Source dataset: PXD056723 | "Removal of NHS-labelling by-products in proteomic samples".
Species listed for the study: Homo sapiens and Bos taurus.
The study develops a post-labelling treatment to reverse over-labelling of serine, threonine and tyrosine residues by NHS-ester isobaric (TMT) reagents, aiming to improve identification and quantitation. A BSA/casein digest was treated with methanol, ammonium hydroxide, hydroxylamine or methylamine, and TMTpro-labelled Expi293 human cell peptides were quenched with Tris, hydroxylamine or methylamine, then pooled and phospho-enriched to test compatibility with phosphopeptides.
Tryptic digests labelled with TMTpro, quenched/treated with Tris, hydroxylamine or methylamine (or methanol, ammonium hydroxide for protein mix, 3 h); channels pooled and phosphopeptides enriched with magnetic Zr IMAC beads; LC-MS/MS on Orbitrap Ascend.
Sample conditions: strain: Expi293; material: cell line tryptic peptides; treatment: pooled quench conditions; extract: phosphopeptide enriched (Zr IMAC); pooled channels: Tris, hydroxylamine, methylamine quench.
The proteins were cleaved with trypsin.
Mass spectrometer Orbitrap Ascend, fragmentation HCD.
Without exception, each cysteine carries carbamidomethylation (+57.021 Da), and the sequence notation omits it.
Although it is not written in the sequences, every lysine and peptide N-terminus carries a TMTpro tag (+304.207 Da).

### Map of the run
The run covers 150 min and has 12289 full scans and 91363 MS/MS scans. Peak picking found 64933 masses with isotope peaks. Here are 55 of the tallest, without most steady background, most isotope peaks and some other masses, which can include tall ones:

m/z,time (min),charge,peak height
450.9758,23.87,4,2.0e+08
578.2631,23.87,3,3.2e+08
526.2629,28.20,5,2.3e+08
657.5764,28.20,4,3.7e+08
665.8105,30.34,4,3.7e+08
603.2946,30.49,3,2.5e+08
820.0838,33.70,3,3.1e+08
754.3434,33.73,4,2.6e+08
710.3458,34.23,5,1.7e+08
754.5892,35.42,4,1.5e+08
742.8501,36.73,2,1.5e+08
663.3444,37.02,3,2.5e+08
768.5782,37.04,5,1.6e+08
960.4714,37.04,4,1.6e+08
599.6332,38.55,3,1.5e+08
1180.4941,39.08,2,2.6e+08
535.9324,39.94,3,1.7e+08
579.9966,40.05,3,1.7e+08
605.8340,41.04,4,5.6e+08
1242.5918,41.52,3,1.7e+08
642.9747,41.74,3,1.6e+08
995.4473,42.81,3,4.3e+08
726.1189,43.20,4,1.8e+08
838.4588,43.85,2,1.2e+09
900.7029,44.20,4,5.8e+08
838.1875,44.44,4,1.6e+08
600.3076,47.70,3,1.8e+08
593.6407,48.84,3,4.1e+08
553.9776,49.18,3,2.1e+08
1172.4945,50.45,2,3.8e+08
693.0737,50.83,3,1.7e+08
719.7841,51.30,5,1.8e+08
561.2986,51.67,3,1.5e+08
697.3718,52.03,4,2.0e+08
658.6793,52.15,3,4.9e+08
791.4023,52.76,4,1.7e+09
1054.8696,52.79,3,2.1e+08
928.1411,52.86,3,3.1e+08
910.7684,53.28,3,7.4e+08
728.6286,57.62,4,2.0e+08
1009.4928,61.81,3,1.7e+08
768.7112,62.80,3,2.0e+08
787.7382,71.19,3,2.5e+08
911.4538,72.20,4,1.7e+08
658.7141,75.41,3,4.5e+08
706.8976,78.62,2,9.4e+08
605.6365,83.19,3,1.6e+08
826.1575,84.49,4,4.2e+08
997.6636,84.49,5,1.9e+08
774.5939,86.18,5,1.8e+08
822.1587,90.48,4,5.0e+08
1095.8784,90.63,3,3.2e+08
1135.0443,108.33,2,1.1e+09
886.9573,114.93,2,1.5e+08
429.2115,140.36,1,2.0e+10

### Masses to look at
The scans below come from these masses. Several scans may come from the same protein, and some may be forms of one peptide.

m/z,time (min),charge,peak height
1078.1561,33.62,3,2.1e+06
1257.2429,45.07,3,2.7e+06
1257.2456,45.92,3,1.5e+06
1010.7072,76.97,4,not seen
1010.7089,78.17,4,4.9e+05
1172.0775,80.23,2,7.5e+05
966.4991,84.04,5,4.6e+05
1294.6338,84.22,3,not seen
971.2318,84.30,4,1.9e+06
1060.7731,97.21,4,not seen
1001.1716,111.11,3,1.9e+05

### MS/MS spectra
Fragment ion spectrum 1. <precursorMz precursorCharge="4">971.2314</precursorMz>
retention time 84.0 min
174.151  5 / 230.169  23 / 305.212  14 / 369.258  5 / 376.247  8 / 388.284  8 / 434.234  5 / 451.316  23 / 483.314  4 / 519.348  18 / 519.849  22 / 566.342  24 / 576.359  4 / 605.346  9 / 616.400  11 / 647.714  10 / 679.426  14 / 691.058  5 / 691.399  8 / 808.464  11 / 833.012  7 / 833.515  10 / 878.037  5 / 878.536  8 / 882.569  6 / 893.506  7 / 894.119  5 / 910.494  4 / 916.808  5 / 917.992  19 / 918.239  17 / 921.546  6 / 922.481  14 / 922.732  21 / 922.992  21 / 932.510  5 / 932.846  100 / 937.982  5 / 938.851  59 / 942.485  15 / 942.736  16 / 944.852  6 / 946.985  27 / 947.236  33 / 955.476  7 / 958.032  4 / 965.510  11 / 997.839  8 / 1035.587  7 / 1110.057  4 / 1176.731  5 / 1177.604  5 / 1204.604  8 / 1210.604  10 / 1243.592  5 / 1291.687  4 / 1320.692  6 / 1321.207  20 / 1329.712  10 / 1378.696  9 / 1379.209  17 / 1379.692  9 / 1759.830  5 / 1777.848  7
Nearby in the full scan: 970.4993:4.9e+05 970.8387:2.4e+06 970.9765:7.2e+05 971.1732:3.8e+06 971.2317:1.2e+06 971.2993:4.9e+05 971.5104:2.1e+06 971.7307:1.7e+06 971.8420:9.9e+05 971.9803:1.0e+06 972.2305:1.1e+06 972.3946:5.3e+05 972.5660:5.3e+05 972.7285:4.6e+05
Suggested sequence: KVEEDLKADEPSS(+79.97)EES(+79.97)DLEIDK, very low; alternatively KVEEDLKADEPS(+79.97)SEES(+79.97)DLEIDK, very low; alternatively KVEEDLKADEPS(+79.97)S(+79.97)EESDLEIDK, very low
The fragments leave the site open.
From: Hsc70-interacting protein (ST13, P50502) (or a close relative)
Peak labels (top candidate): {"451.32": "y1", "566.34": "y2", "679.43": "y3", "808.46": "y4", "921.55": "y5", "369.26": "b1^2+", "483.31": "b3^2+", "605.35": "b5^2+", "878.04": "b7^2+", "647.71": "b9^3+", "1035.59": "b10^2+", "305.21": "whole tag", "878.54": "b7^2+ M+1"}

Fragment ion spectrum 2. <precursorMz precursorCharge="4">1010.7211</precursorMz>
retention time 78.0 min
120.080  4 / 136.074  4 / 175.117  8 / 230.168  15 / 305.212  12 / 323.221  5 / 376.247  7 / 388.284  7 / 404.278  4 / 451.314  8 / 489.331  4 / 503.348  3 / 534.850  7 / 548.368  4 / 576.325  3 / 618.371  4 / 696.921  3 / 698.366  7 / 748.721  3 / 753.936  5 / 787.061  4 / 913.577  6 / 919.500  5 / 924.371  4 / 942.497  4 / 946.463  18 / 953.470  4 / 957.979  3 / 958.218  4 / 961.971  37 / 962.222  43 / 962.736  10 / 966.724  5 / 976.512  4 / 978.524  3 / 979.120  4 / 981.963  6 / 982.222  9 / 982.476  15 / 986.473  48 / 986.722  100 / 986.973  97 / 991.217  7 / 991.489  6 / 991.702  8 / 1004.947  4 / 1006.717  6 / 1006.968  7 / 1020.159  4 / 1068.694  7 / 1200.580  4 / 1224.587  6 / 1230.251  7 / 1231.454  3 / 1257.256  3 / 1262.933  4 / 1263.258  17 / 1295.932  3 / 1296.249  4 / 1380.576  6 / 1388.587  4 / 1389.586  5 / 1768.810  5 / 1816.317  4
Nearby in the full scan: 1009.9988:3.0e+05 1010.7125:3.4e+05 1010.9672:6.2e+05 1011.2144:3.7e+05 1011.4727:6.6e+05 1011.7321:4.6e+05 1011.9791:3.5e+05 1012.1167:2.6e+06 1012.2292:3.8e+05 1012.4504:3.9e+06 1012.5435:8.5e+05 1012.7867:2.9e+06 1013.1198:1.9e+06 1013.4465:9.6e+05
Suggested sequence: ALFKPPEDSQDDES(+79.97)DS(+79.97)DAEEEQTTKR, low; alternatively ALFKPPEDS(+79.97)QDDESDS(+79.97)DAEEEQTTKR, very low; alternatively ALFKPPEDS(+79.97)QDDES(+79.97)DSDAEEEQTTKR, very low
The fragments leave the site open.
From: THO complex subunit 5 (THOC5, Q13769), if the peptide is right
Peak labels (top candidate): {"175.12": "y1", "698.37": "y9^2+", "376.25": "b1", "489.33": "b2", "1068.69": "b4", "534.85": "b4^2+", "753.94": "b8^2+", "976.51": "b12^2+", "120.08": "imm F", "305.21": "whole tag"}

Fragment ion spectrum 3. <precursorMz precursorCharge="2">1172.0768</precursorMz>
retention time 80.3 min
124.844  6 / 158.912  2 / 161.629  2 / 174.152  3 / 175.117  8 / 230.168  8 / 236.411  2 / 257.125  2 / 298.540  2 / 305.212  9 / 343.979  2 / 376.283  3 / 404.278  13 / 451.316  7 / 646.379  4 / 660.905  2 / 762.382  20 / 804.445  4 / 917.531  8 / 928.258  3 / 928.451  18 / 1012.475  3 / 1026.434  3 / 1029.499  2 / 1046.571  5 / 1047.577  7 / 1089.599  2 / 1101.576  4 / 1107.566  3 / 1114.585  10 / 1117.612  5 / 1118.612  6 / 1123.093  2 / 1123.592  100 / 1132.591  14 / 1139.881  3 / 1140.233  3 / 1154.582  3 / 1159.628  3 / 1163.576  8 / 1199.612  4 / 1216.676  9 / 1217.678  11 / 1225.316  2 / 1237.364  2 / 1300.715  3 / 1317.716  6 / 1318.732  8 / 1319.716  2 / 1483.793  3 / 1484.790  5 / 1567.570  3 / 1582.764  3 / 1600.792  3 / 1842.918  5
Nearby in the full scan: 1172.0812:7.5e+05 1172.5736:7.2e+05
Suggested sequence: VNQSALEAVTPS(+79.97)PSFQQR, high
From: DCC-interacting protein 13-alpha (APPL1, Q9UKG1)
Peak labels: {"175.12": "y1", "762.38": "y6", "1026.43": "y8", "404.28": "b1", "646.38": "b3", "804.45": "b5", "917.53": "b6", "1046.57": "b7", "1117.61": "b8", "1216.68": "b9", "1317.72": "b10", "928.45": "y8-98", "1029.50": "y9-98", "1199.61": "y11-98", "1483.79": "b12-98", "376.28": "a1", "1123.09": "precursor-98^2+", "305.21": "whole tag", "1047.58": "b7 M+1", "1118.61": "b8 M+1", "1217.68": "b9 M+1", "1484.79": "b12-98 M+1"}

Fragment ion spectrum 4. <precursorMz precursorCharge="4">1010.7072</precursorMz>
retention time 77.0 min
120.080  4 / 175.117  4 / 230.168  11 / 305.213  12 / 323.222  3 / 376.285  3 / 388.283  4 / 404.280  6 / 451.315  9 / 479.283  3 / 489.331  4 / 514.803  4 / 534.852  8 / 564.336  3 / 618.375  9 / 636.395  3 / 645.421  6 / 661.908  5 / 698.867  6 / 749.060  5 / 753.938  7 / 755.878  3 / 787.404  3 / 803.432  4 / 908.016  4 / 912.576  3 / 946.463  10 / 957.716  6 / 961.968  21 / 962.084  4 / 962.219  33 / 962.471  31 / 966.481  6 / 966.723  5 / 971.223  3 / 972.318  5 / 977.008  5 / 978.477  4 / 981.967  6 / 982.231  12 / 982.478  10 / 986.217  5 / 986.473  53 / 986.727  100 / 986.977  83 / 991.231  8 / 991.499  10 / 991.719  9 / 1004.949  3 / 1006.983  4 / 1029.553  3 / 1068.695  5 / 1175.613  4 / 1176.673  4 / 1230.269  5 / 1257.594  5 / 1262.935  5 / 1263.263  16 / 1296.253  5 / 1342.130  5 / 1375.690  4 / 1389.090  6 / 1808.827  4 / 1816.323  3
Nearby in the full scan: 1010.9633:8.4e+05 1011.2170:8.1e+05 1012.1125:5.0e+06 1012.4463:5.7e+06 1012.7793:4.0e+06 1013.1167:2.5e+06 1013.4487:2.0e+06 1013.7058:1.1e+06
Suggested sequence: ALFKPPEDSQDDES(+79.97)DS(+79.97)DAEEEQTTKR, very low; alternatively ALFKPPEDS(+79.97)QDDESDS(+79.97)DAEEEQTTKR, very low; alternatively ALFKPPEDS(+79.97)QDDES(+79.97)DSDAEEEQTTKR, very low; alternatively ALFKPPEDSQDDESDSDAEEEQT(+79.97)T(+79.97)KR, very low
The fragments leave the site open.
From: THO complex subunit 5 (THOC5, Q13769), if the peptide is right
Peak labels (top candidate): {"175.12": "y1", "755.88": "y10^2+", "489.33": "b2", "636.40": "b3", "1068.70": "b4", "534.85": "b4^2+", "753.94": "b8^2+", "986.22": "precursor-98^4+", "120.08": "imm F", "305.21": "whole tag"}

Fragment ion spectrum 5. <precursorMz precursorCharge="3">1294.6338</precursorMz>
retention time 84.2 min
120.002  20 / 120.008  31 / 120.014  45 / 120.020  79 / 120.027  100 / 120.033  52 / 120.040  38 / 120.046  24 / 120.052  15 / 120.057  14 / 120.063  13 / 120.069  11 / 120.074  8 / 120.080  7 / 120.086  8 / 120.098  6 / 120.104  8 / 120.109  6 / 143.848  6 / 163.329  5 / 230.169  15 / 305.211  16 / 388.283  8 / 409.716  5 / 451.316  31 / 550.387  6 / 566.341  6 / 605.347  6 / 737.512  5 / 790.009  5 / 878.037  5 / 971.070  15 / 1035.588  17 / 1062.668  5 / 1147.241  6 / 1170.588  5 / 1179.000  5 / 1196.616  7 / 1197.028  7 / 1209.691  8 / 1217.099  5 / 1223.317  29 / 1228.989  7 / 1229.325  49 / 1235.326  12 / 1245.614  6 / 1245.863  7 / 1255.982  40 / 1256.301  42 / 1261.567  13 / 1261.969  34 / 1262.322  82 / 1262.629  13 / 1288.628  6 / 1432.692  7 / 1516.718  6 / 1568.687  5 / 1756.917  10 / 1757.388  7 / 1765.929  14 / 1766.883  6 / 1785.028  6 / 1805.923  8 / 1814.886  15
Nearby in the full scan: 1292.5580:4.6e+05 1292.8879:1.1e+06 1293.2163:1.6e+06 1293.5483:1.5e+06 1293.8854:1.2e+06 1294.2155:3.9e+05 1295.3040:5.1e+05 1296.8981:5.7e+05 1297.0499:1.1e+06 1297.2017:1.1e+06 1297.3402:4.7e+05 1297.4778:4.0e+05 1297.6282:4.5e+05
Suggested sequence: KVEEDLKADEPSS(+79.97)EES(+79.97)DLEIDK, very low; alternatively KVEEDLKADEPS(+79.97)SEES(+79.97)DLEIDK, very low; alternatively KVEEDLKADEPS(+79.97)S(+79.97)EESDLEIDK, very low
The fragments leave the site open.
From: Hsc70-interacting protein (ST13, P50502) (or a close relative)
Peak labels (top candidate): {"451.32": "y1", "566.34": "y2", "737.51": "b1", "1209.69": "b5", "605.35": "b5^2+", "878.04": "b7^2+", "971.07": "b9^2+", "1035.59": "b10^2+", "1261.97": "precursor-98^3+", "1288.63": "precursor-18^3+", "305.21": "whole tag"}

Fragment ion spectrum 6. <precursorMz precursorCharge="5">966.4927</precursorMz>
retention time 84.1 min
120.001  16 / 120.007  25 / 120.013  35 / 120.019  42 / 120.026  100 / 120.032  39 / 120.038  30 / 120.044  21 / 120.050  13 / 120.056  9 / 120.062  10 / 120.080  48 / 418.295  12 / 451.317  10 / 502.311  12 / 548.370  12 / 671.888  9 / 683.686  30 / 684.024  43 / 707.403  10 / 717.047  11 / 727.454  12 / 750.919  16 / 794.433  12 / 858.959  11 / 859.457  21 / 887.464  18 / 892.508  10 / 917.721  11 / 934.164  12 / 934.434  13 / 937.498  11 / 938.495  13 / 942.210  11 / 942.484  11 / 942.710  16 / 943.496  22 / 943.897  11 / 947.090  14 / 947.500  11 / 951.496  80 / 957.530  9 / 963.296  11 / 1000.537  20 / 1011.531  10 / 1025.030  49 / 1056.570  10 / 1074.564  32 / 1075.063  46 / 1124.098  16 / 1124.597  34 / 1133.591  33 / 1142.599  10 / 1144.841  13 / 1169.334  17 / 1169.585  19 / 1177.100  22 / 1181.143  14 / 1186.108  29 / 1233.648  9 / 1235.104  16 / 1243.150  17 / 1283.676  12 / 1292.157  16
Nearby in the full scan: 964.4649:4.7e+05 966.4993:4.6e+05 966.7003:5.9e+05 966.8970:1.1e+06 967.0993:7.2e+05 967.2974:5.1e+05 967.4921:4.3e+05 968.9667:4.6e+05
Suggested sequence: LIAASSRPNQASSEGQFVVLSSS(+79.97)QSEESDLGEGGKKR, very low; alternatively LIAASSRPNQASSEGQFVVLSS(+79.97)SQSEESDLGEGGKKR, very low; alternatively LIAASSRPNQASSEGQFVVLSSSQS(+79.97)EESDLGEGGKKR, very low; alternatively LIAASSRPNQASSEGQFVVLSSSQSEES(+79.97)DLGEGGKKR, very low
The fragments leave the site open.
From: DCC-interacting protein 13-alpha (APPL1, Q9UKG1)
Peak labels (top candidate): {"892.51": "y11^2+", "1000.54": "y13^2+", "1235.10": "y17^2+", "418.30": "b1", "502.31": "b7^2+", "671.89": "b10^2+", "707.40": "b11^2+", "750.92": "b12^2+", "794.43": "b13^2+", "858.96": "b14^2+", "887.46": "b15^2+", "951.50": "b16^2+", "1025.03": "b17^2+", "1074.56": "b18^2+", "1124.10": "b19^2+", "1142.60": "y16-98^2+", "1186.11": "y17-98^2+", "942.48": "b16-18^2+", "120.08": "imm F", "859.46": "b14^2+ M+1", "1075.06": "b18^2+ M+1", "1124.60": "b19^2+ M+1"}

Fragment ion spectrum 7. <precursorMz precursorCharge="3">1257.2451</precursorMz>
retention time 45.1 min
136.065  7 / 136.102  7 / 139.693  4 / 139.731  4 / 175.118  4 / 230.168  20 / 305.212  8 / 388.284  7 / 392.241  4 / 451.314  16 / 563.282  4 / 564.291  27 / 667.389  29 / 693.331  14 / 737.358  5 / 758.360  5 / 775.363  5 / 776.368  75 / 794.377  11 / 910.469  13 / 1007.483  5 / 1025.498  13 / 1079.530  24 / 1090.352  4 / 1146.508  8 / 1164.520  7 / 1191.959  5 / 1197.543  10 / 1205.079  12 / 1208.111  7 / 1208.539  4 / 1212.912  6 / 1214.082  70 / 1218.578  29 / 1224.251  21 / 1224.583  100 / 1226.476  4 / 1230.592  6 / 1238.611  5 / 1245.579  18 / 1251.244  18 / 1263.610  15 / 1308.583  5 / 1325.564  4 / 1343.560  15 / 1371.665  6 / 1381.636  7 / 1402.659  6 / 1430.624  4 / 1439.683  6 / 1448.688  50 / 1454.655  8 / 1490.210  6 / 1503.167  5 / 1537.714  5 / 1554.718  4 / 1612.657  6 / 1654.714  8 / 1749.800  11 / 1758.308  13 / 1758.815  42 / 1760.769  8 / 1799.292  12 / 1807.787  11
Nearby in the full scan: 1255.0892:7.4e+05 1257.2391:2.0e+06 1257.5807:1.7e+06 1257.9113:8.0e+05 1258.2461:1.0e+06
Suggested sequence: SGDET(+79.97)PGSEVPGDKAAEEQGDDQDSEK, medium; alternatively SGDETPGS(+79.97)EVPGDKAAEEQGDDQDSEK, very low
The fragments leave the site open.
From: Heterogeneous nuclear ribonucleoprotein U-like protein 2 (HNRNPUL2, Q1KMD3)
Peak labels (top candidate): {"451.31": "y1", "667.39": "y3", "910.47": "y5", "1025.50": "y6", "1197.54": "y8", "1454.66": "y10", "1654.71": "y12", "1079.53": "y14^2+", "1214.08": "y17^2+", "1263.61": "y18^2+", "1371.67": "y20^2+", "1448.69": "y22^2+", "392.24": "b1", "564.29": "b3", "693.33": "b4", "1343.56": "b10", "1612.66": "b13", "1430.62": "b22^2+", "1007.48": "y6-18", "1308.58": "y9-17", "1205.08": "y17-18^2+", "1439.68": "y22-18^2+", "1490.21": "y23-98^2+", "1554.72": "y24-98^2+", "776.37": "b5-98", "1146.51": "b9-98", "1226.48": "b9-18", "1245.58": "b10-98", "1381.64": "b22-98^2+", "1503.17": "b24-98^2+", "1224.58": "precursor-98^3+", "1251.24": "precursor-18^3+", "305.21": "whole tag"}

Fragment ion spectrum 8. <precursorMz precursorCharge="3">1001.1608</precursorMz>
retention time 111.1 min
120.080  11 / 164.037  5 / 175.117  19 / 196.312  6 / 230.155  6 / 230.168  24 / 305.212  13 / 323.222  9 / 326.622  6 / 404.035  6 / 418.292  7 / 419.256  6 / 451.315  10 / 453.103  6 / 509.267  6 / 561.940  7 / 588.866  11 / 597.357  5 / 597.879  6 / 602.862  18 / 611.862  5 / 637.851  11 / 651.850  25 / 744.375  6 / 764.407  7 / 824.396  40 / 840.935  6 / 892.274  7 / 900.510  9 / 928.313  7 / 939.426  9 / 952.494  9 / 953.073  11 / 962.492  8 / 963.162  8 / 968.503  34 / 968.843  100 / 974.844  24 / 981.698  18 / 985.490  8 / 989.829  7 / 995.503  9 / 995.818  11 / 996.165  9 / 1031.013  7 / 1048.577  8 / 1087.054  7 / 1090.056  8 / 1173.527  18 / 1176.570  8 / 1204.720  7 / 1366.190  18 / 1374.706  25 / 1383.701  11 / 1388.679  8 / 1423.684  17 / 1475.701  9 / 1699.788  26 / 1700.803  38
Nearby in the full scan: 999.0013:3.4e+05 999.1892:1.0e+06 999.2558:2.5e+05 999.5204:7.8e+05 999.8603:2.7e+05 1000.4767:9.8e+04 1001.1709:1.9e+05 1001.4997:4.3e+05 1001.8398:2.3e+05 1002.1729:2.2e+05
Suggested sequence: NS(+79.97)NKGLPQSTISFDGIYANMR, fairly high
From: Ataxin-2 (ATXN2, Q99700)
Peak labels: {"175.12": "y1", "824.40": "y7", "939.43": "y8", "1173.53": "y10", "1699.79": "y15", "419.26": "b1", "651.85": "b6^2+", "764.41": "b8^2+", "1204.72": "b6-98", "602.86": "b6-98^2+", "968.50": "precursor-98^3+", "995.50": "precursor-17^3+", "120.08": "imm F", "305.21": "whole tag", "968.84": "precursor-98^3+ M+1", "1700.80": "y15 M+1"}

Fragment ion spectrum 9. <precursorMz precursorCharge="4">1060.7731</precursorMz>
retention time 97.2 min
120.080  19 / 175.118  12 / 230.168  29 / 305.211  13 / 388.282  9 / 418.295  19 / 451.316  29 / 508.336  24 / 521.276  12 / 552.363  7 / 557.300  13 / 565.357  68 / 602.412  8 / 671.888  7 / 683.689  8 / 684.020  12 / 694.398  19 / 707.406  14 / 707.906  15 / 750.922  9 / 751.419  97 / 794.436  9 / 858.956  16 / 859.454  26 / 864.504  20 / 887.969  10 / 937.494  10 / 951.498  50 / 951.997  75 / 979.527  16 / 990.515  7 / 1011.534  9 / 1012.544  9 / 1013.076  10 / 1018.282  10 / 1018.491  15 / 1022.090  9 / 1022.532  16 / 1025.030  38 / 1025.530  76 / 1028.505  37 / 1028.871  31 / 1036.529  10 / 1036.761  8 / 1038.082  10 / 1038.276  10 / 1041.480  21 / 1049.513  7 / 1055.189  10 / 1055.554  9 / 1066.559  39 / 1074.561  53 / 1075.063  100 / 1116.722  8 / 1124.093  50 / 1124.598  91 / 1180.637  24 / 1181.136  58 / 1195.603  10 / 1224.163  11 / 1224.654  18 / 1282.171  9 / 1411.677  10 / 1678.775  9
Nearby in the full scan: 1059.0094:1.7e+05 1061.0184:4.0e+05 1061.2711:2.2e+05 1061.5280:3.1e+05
Suggested sequence: LIAASSRPNQASSEGQFVVLSSS(+79.97)QSEESDLGEGGK, low; alternatively LIAASSRPNQASSEGQFVVLSS(+79.97)SQSEESDLGEGGK, very low; alternatively LIAASSRPNQASSEGQFVVLSSSQS(+79.97)EESDLGEGGK, very low; alternatively LIAASSRPNQASSEGQFVVLS(+79.97)SSQSEESDLGEGGK, very low
The fragments leave the site open.
From: DCC-interacting protein 13-alpha (APPL1, Q9UKG1)
Peak labels (top candidate): {"451.32": "y1", "508.34": "y2", "565.36": "y3", "694.40": "y4", "751.42": "y5", "864.50": "y6", "979.53": "y7", "1066.56": "y8", "1195.60": "y9", "1411.68": "y11", "418.30": "b1", "602.41": "b3", "671.89": "b10^2+", "707.41": "b11^2+", "750.92": "b12^2+", "794.44": "b13^2+", "858.96": "b14^2+", "951.50": "b16^2+", "1025.03": "b17^2+", "1074.56": "b18^2+", "1124.09": "b19^2+", "1180.64": "b20^2+", "1224.16": "b21^2+", "120.08": "imm F", "305.21": "whole tag", "707.91": "b11^2+ M+1", "859.45": "b14^2+ M+1", "952.00": "b16^2+ M+1", "1025.53": "b17^2+ M+1", "1075.06": "b18^2+ M+1", "1124.60": "b19^2+ M+1", "1181.14": "b20^2+ M+1"}

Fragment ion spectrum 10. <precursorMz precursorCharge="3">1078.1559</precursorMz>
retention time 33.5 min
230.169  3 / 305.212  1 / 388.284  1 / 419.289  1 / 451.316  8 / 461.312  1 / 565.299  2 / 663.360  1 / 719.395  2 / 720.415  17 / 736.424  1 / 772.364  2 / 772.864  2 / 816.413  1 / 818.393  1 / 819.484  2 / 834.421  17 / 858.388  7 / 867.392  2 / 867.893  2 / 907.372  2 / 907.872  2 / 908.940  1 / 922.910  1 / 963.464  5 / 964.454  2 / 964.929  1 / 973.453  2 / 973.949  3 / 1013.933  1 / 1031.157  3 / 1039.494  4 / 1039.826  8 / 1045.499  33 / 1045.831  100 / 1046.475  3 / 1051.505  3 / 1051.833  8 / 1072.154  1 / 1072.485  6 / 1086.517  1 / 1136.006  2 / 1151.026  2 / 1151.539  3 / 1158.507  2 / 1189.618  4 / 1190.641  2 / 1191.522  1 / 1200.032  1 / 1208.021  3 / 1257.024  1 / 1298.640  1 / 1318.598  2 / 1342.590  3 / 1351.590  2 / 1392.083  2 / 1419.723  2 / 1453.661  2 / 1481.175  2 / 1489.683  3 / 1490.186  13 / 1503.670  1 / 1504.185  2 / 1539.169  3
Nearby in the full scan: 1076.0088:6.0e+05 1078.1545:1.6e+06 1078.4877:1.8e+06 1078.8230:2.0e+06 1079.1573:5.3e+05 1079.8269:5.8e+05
Suggested sequence: REEDEPEERS(+79.97)GDETPGSEVPGDK, high
From: Heterogeneous nuclear ribonucleoprotein U-like protein 2 (HNRNPUL2, Q1KMD3)
Peak labels: {"451.32": "y1", "720.42": "y4", "819.48": "y5", "1189.62": "y9", "1419.72": "y11", "1200.03": "y19^2+", "461.31": "b1", "719.40": "b3", "834.42": "b4", "963.46": "b5", "1318.60": "b8", "907.37": "b12^2+", "1257.02": "b19^2+", "908.94": "y15-98^2+", "1013.93": "y16-17^2+", "1086.52": "y18-98^2+", "1151.03": "y19-98^2+", "816.41": "b4-18", "772.36": "b10-98^2+", "858.39": "b12-98^2+", "922.91": "b13-98^2+", "1158.51": "b18-98^2+", "1342.59": "b22-98^2+", "1045.50": "precursor-98^3+", "1072.15": "precursor-18^3+", "1072.49": "precursor-17^3+", "305.21": "whole tag", "772.86": "b10-98^2+ M+1", "907.87": "b12^2+ M+1", "1045.83": "precursor-98^3+ M+1"}

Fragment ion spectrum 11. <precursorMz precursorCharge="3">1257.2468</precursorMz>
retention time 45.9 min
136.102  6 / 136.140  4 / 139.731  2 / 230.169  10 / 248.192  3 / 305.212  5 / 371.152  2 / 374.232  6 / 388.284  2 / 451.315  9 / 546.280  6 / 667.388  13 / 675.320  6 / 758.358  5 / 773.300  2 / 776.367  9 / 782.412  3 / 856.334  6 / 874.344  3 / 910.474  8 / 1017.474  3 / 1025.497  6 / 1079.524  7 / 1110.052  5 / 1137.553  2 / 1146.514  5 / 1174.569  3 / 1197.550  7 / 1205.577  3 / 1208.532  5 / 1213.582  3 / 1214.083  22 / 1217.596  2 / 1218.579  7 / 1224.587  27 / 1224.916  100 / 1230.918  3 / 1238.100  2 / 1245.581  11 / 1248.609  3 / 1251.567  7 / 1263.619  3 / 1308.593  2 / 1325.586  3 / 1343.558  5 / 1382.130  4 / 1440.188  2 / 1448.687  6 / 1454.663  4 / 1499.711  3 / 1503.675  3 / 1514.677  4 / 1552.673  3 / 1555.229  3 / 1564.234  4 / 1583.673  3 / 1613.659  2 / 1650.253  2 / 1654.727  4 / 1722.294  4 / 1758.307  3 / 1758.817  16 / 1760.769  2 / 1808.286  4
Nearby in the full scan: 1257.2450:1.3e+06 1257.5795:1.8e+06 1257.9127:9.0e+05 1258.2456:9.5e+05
Suggested sequence: S(+79.97)GDETPGSEVPGDKAAEEQGDDQDSEK, high
From: Heterogeneous nuclear ribonucleoprotein U-like protein 2 (HNRNPUL2, Q1KMD3)
Peak labels: {"451.32": "y1", "667.39": "y3", "782.41": "y4", "910.47": "y5", "1025.50": "y6", "1197.55": "y8", "1325.59": "y9", "1454.66": "y10", "1583.67": "y11", "1654.73": "y12", "1079.52": "y14^2+", "1214.08": "y17^2+", "1263.62": "y18^2+", "1448.69": "y22^2+", "773.30": "b4", "874.34": "b5", "1343.56": "b10", "1308.59": "y9-17", "1205.58": "y17-17^2+", "1440.19": "y22-17^2+", "1555.23": "y24-17^2+", "546.28": "b3-98", "675.32": "b4-98", "776.37": "b5-98", "856.33": "b5-18", "1017.47": "b8-98", "1146.51": "b9-98", "1245.58": "b10-98", "1514.68": "b13-98", "1238.10": "b19-98^2+", "1224.59": "precursor-98^3+", "1251.57": "precursor-17^3+", "371.15": "internal PGSE", "305.21": "whole tag", "1224.92": "precursor-98^3+ M+1"}

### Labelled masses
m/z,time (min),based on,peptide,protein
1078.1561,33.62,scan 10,REEDEPEERS(+79.97)GDETPGSEVPGDK,HNRNPUL2
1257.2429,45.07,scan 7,SGDET(+79.97)PGSEVPGDKAAEEQGDDQDSEK (site uncertain),HNRNPUL2
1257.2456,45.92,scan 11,S(+79.97)GDETPGSEVPGDKAAEEQGDDQDSEK,HNRNPUL2
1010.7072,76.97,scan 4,ALFKPPEDSQDDES(+79.97)DS(+79.97)DAEEEQTTKR (only a guess),"THOC5, if the peptide is right"
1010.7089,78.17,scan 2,ALFKPPEDSQDDES(+79.97)DS(+79.97)DAEEEQTTKR (only a guess),"THOC5, if the peptide is right"
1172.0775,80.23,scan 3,VNQSALEAVTPS(+79.97)PSFQQR,APPL1
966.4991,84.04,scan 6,LIAASSRPNQASSEGQFVVLSSS(+79.97)QSEESDLGEGGKKR (site uncertain),APPL1
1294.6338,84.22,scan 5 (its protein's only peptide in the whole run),KVEEDLKADEPSS(+79.97)EES(+79.97)DLEIDK (site uncertain),ST13 (or a close relative) (rests on one peptide)
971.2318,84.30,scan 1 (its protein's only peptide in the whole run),KVEEDLKADEPSS(+79.97)EES(+79.97)DLEIDK (site uncertain),ST13 (or a close relative) (rests on one peptide)
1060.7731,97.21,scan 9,LIAASSRPNQASSEGQFVVLSSS(+79.97)QSEESDLGEGGK (site uncertain),APPL1
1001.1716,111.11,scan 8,NS(+79.97)NKGLPQSTISFDGIYANMR,ATXN2

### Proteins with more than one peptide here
- Scans 3, 6 and 9: 3 peptides of DCC-interacting protein 13-alpha (APPL1, Q9UKG1). These scans cover residues 390-407 and 669-705 of its 709 residues.
- Scans 7, 10 and 11: 2 peptides of Heterogeneous nuclear ribonucleoprotein U-like protein 2 (HNRNPUL2, Q1KMD3). These scans cover residues 152-187 of its 747 residues.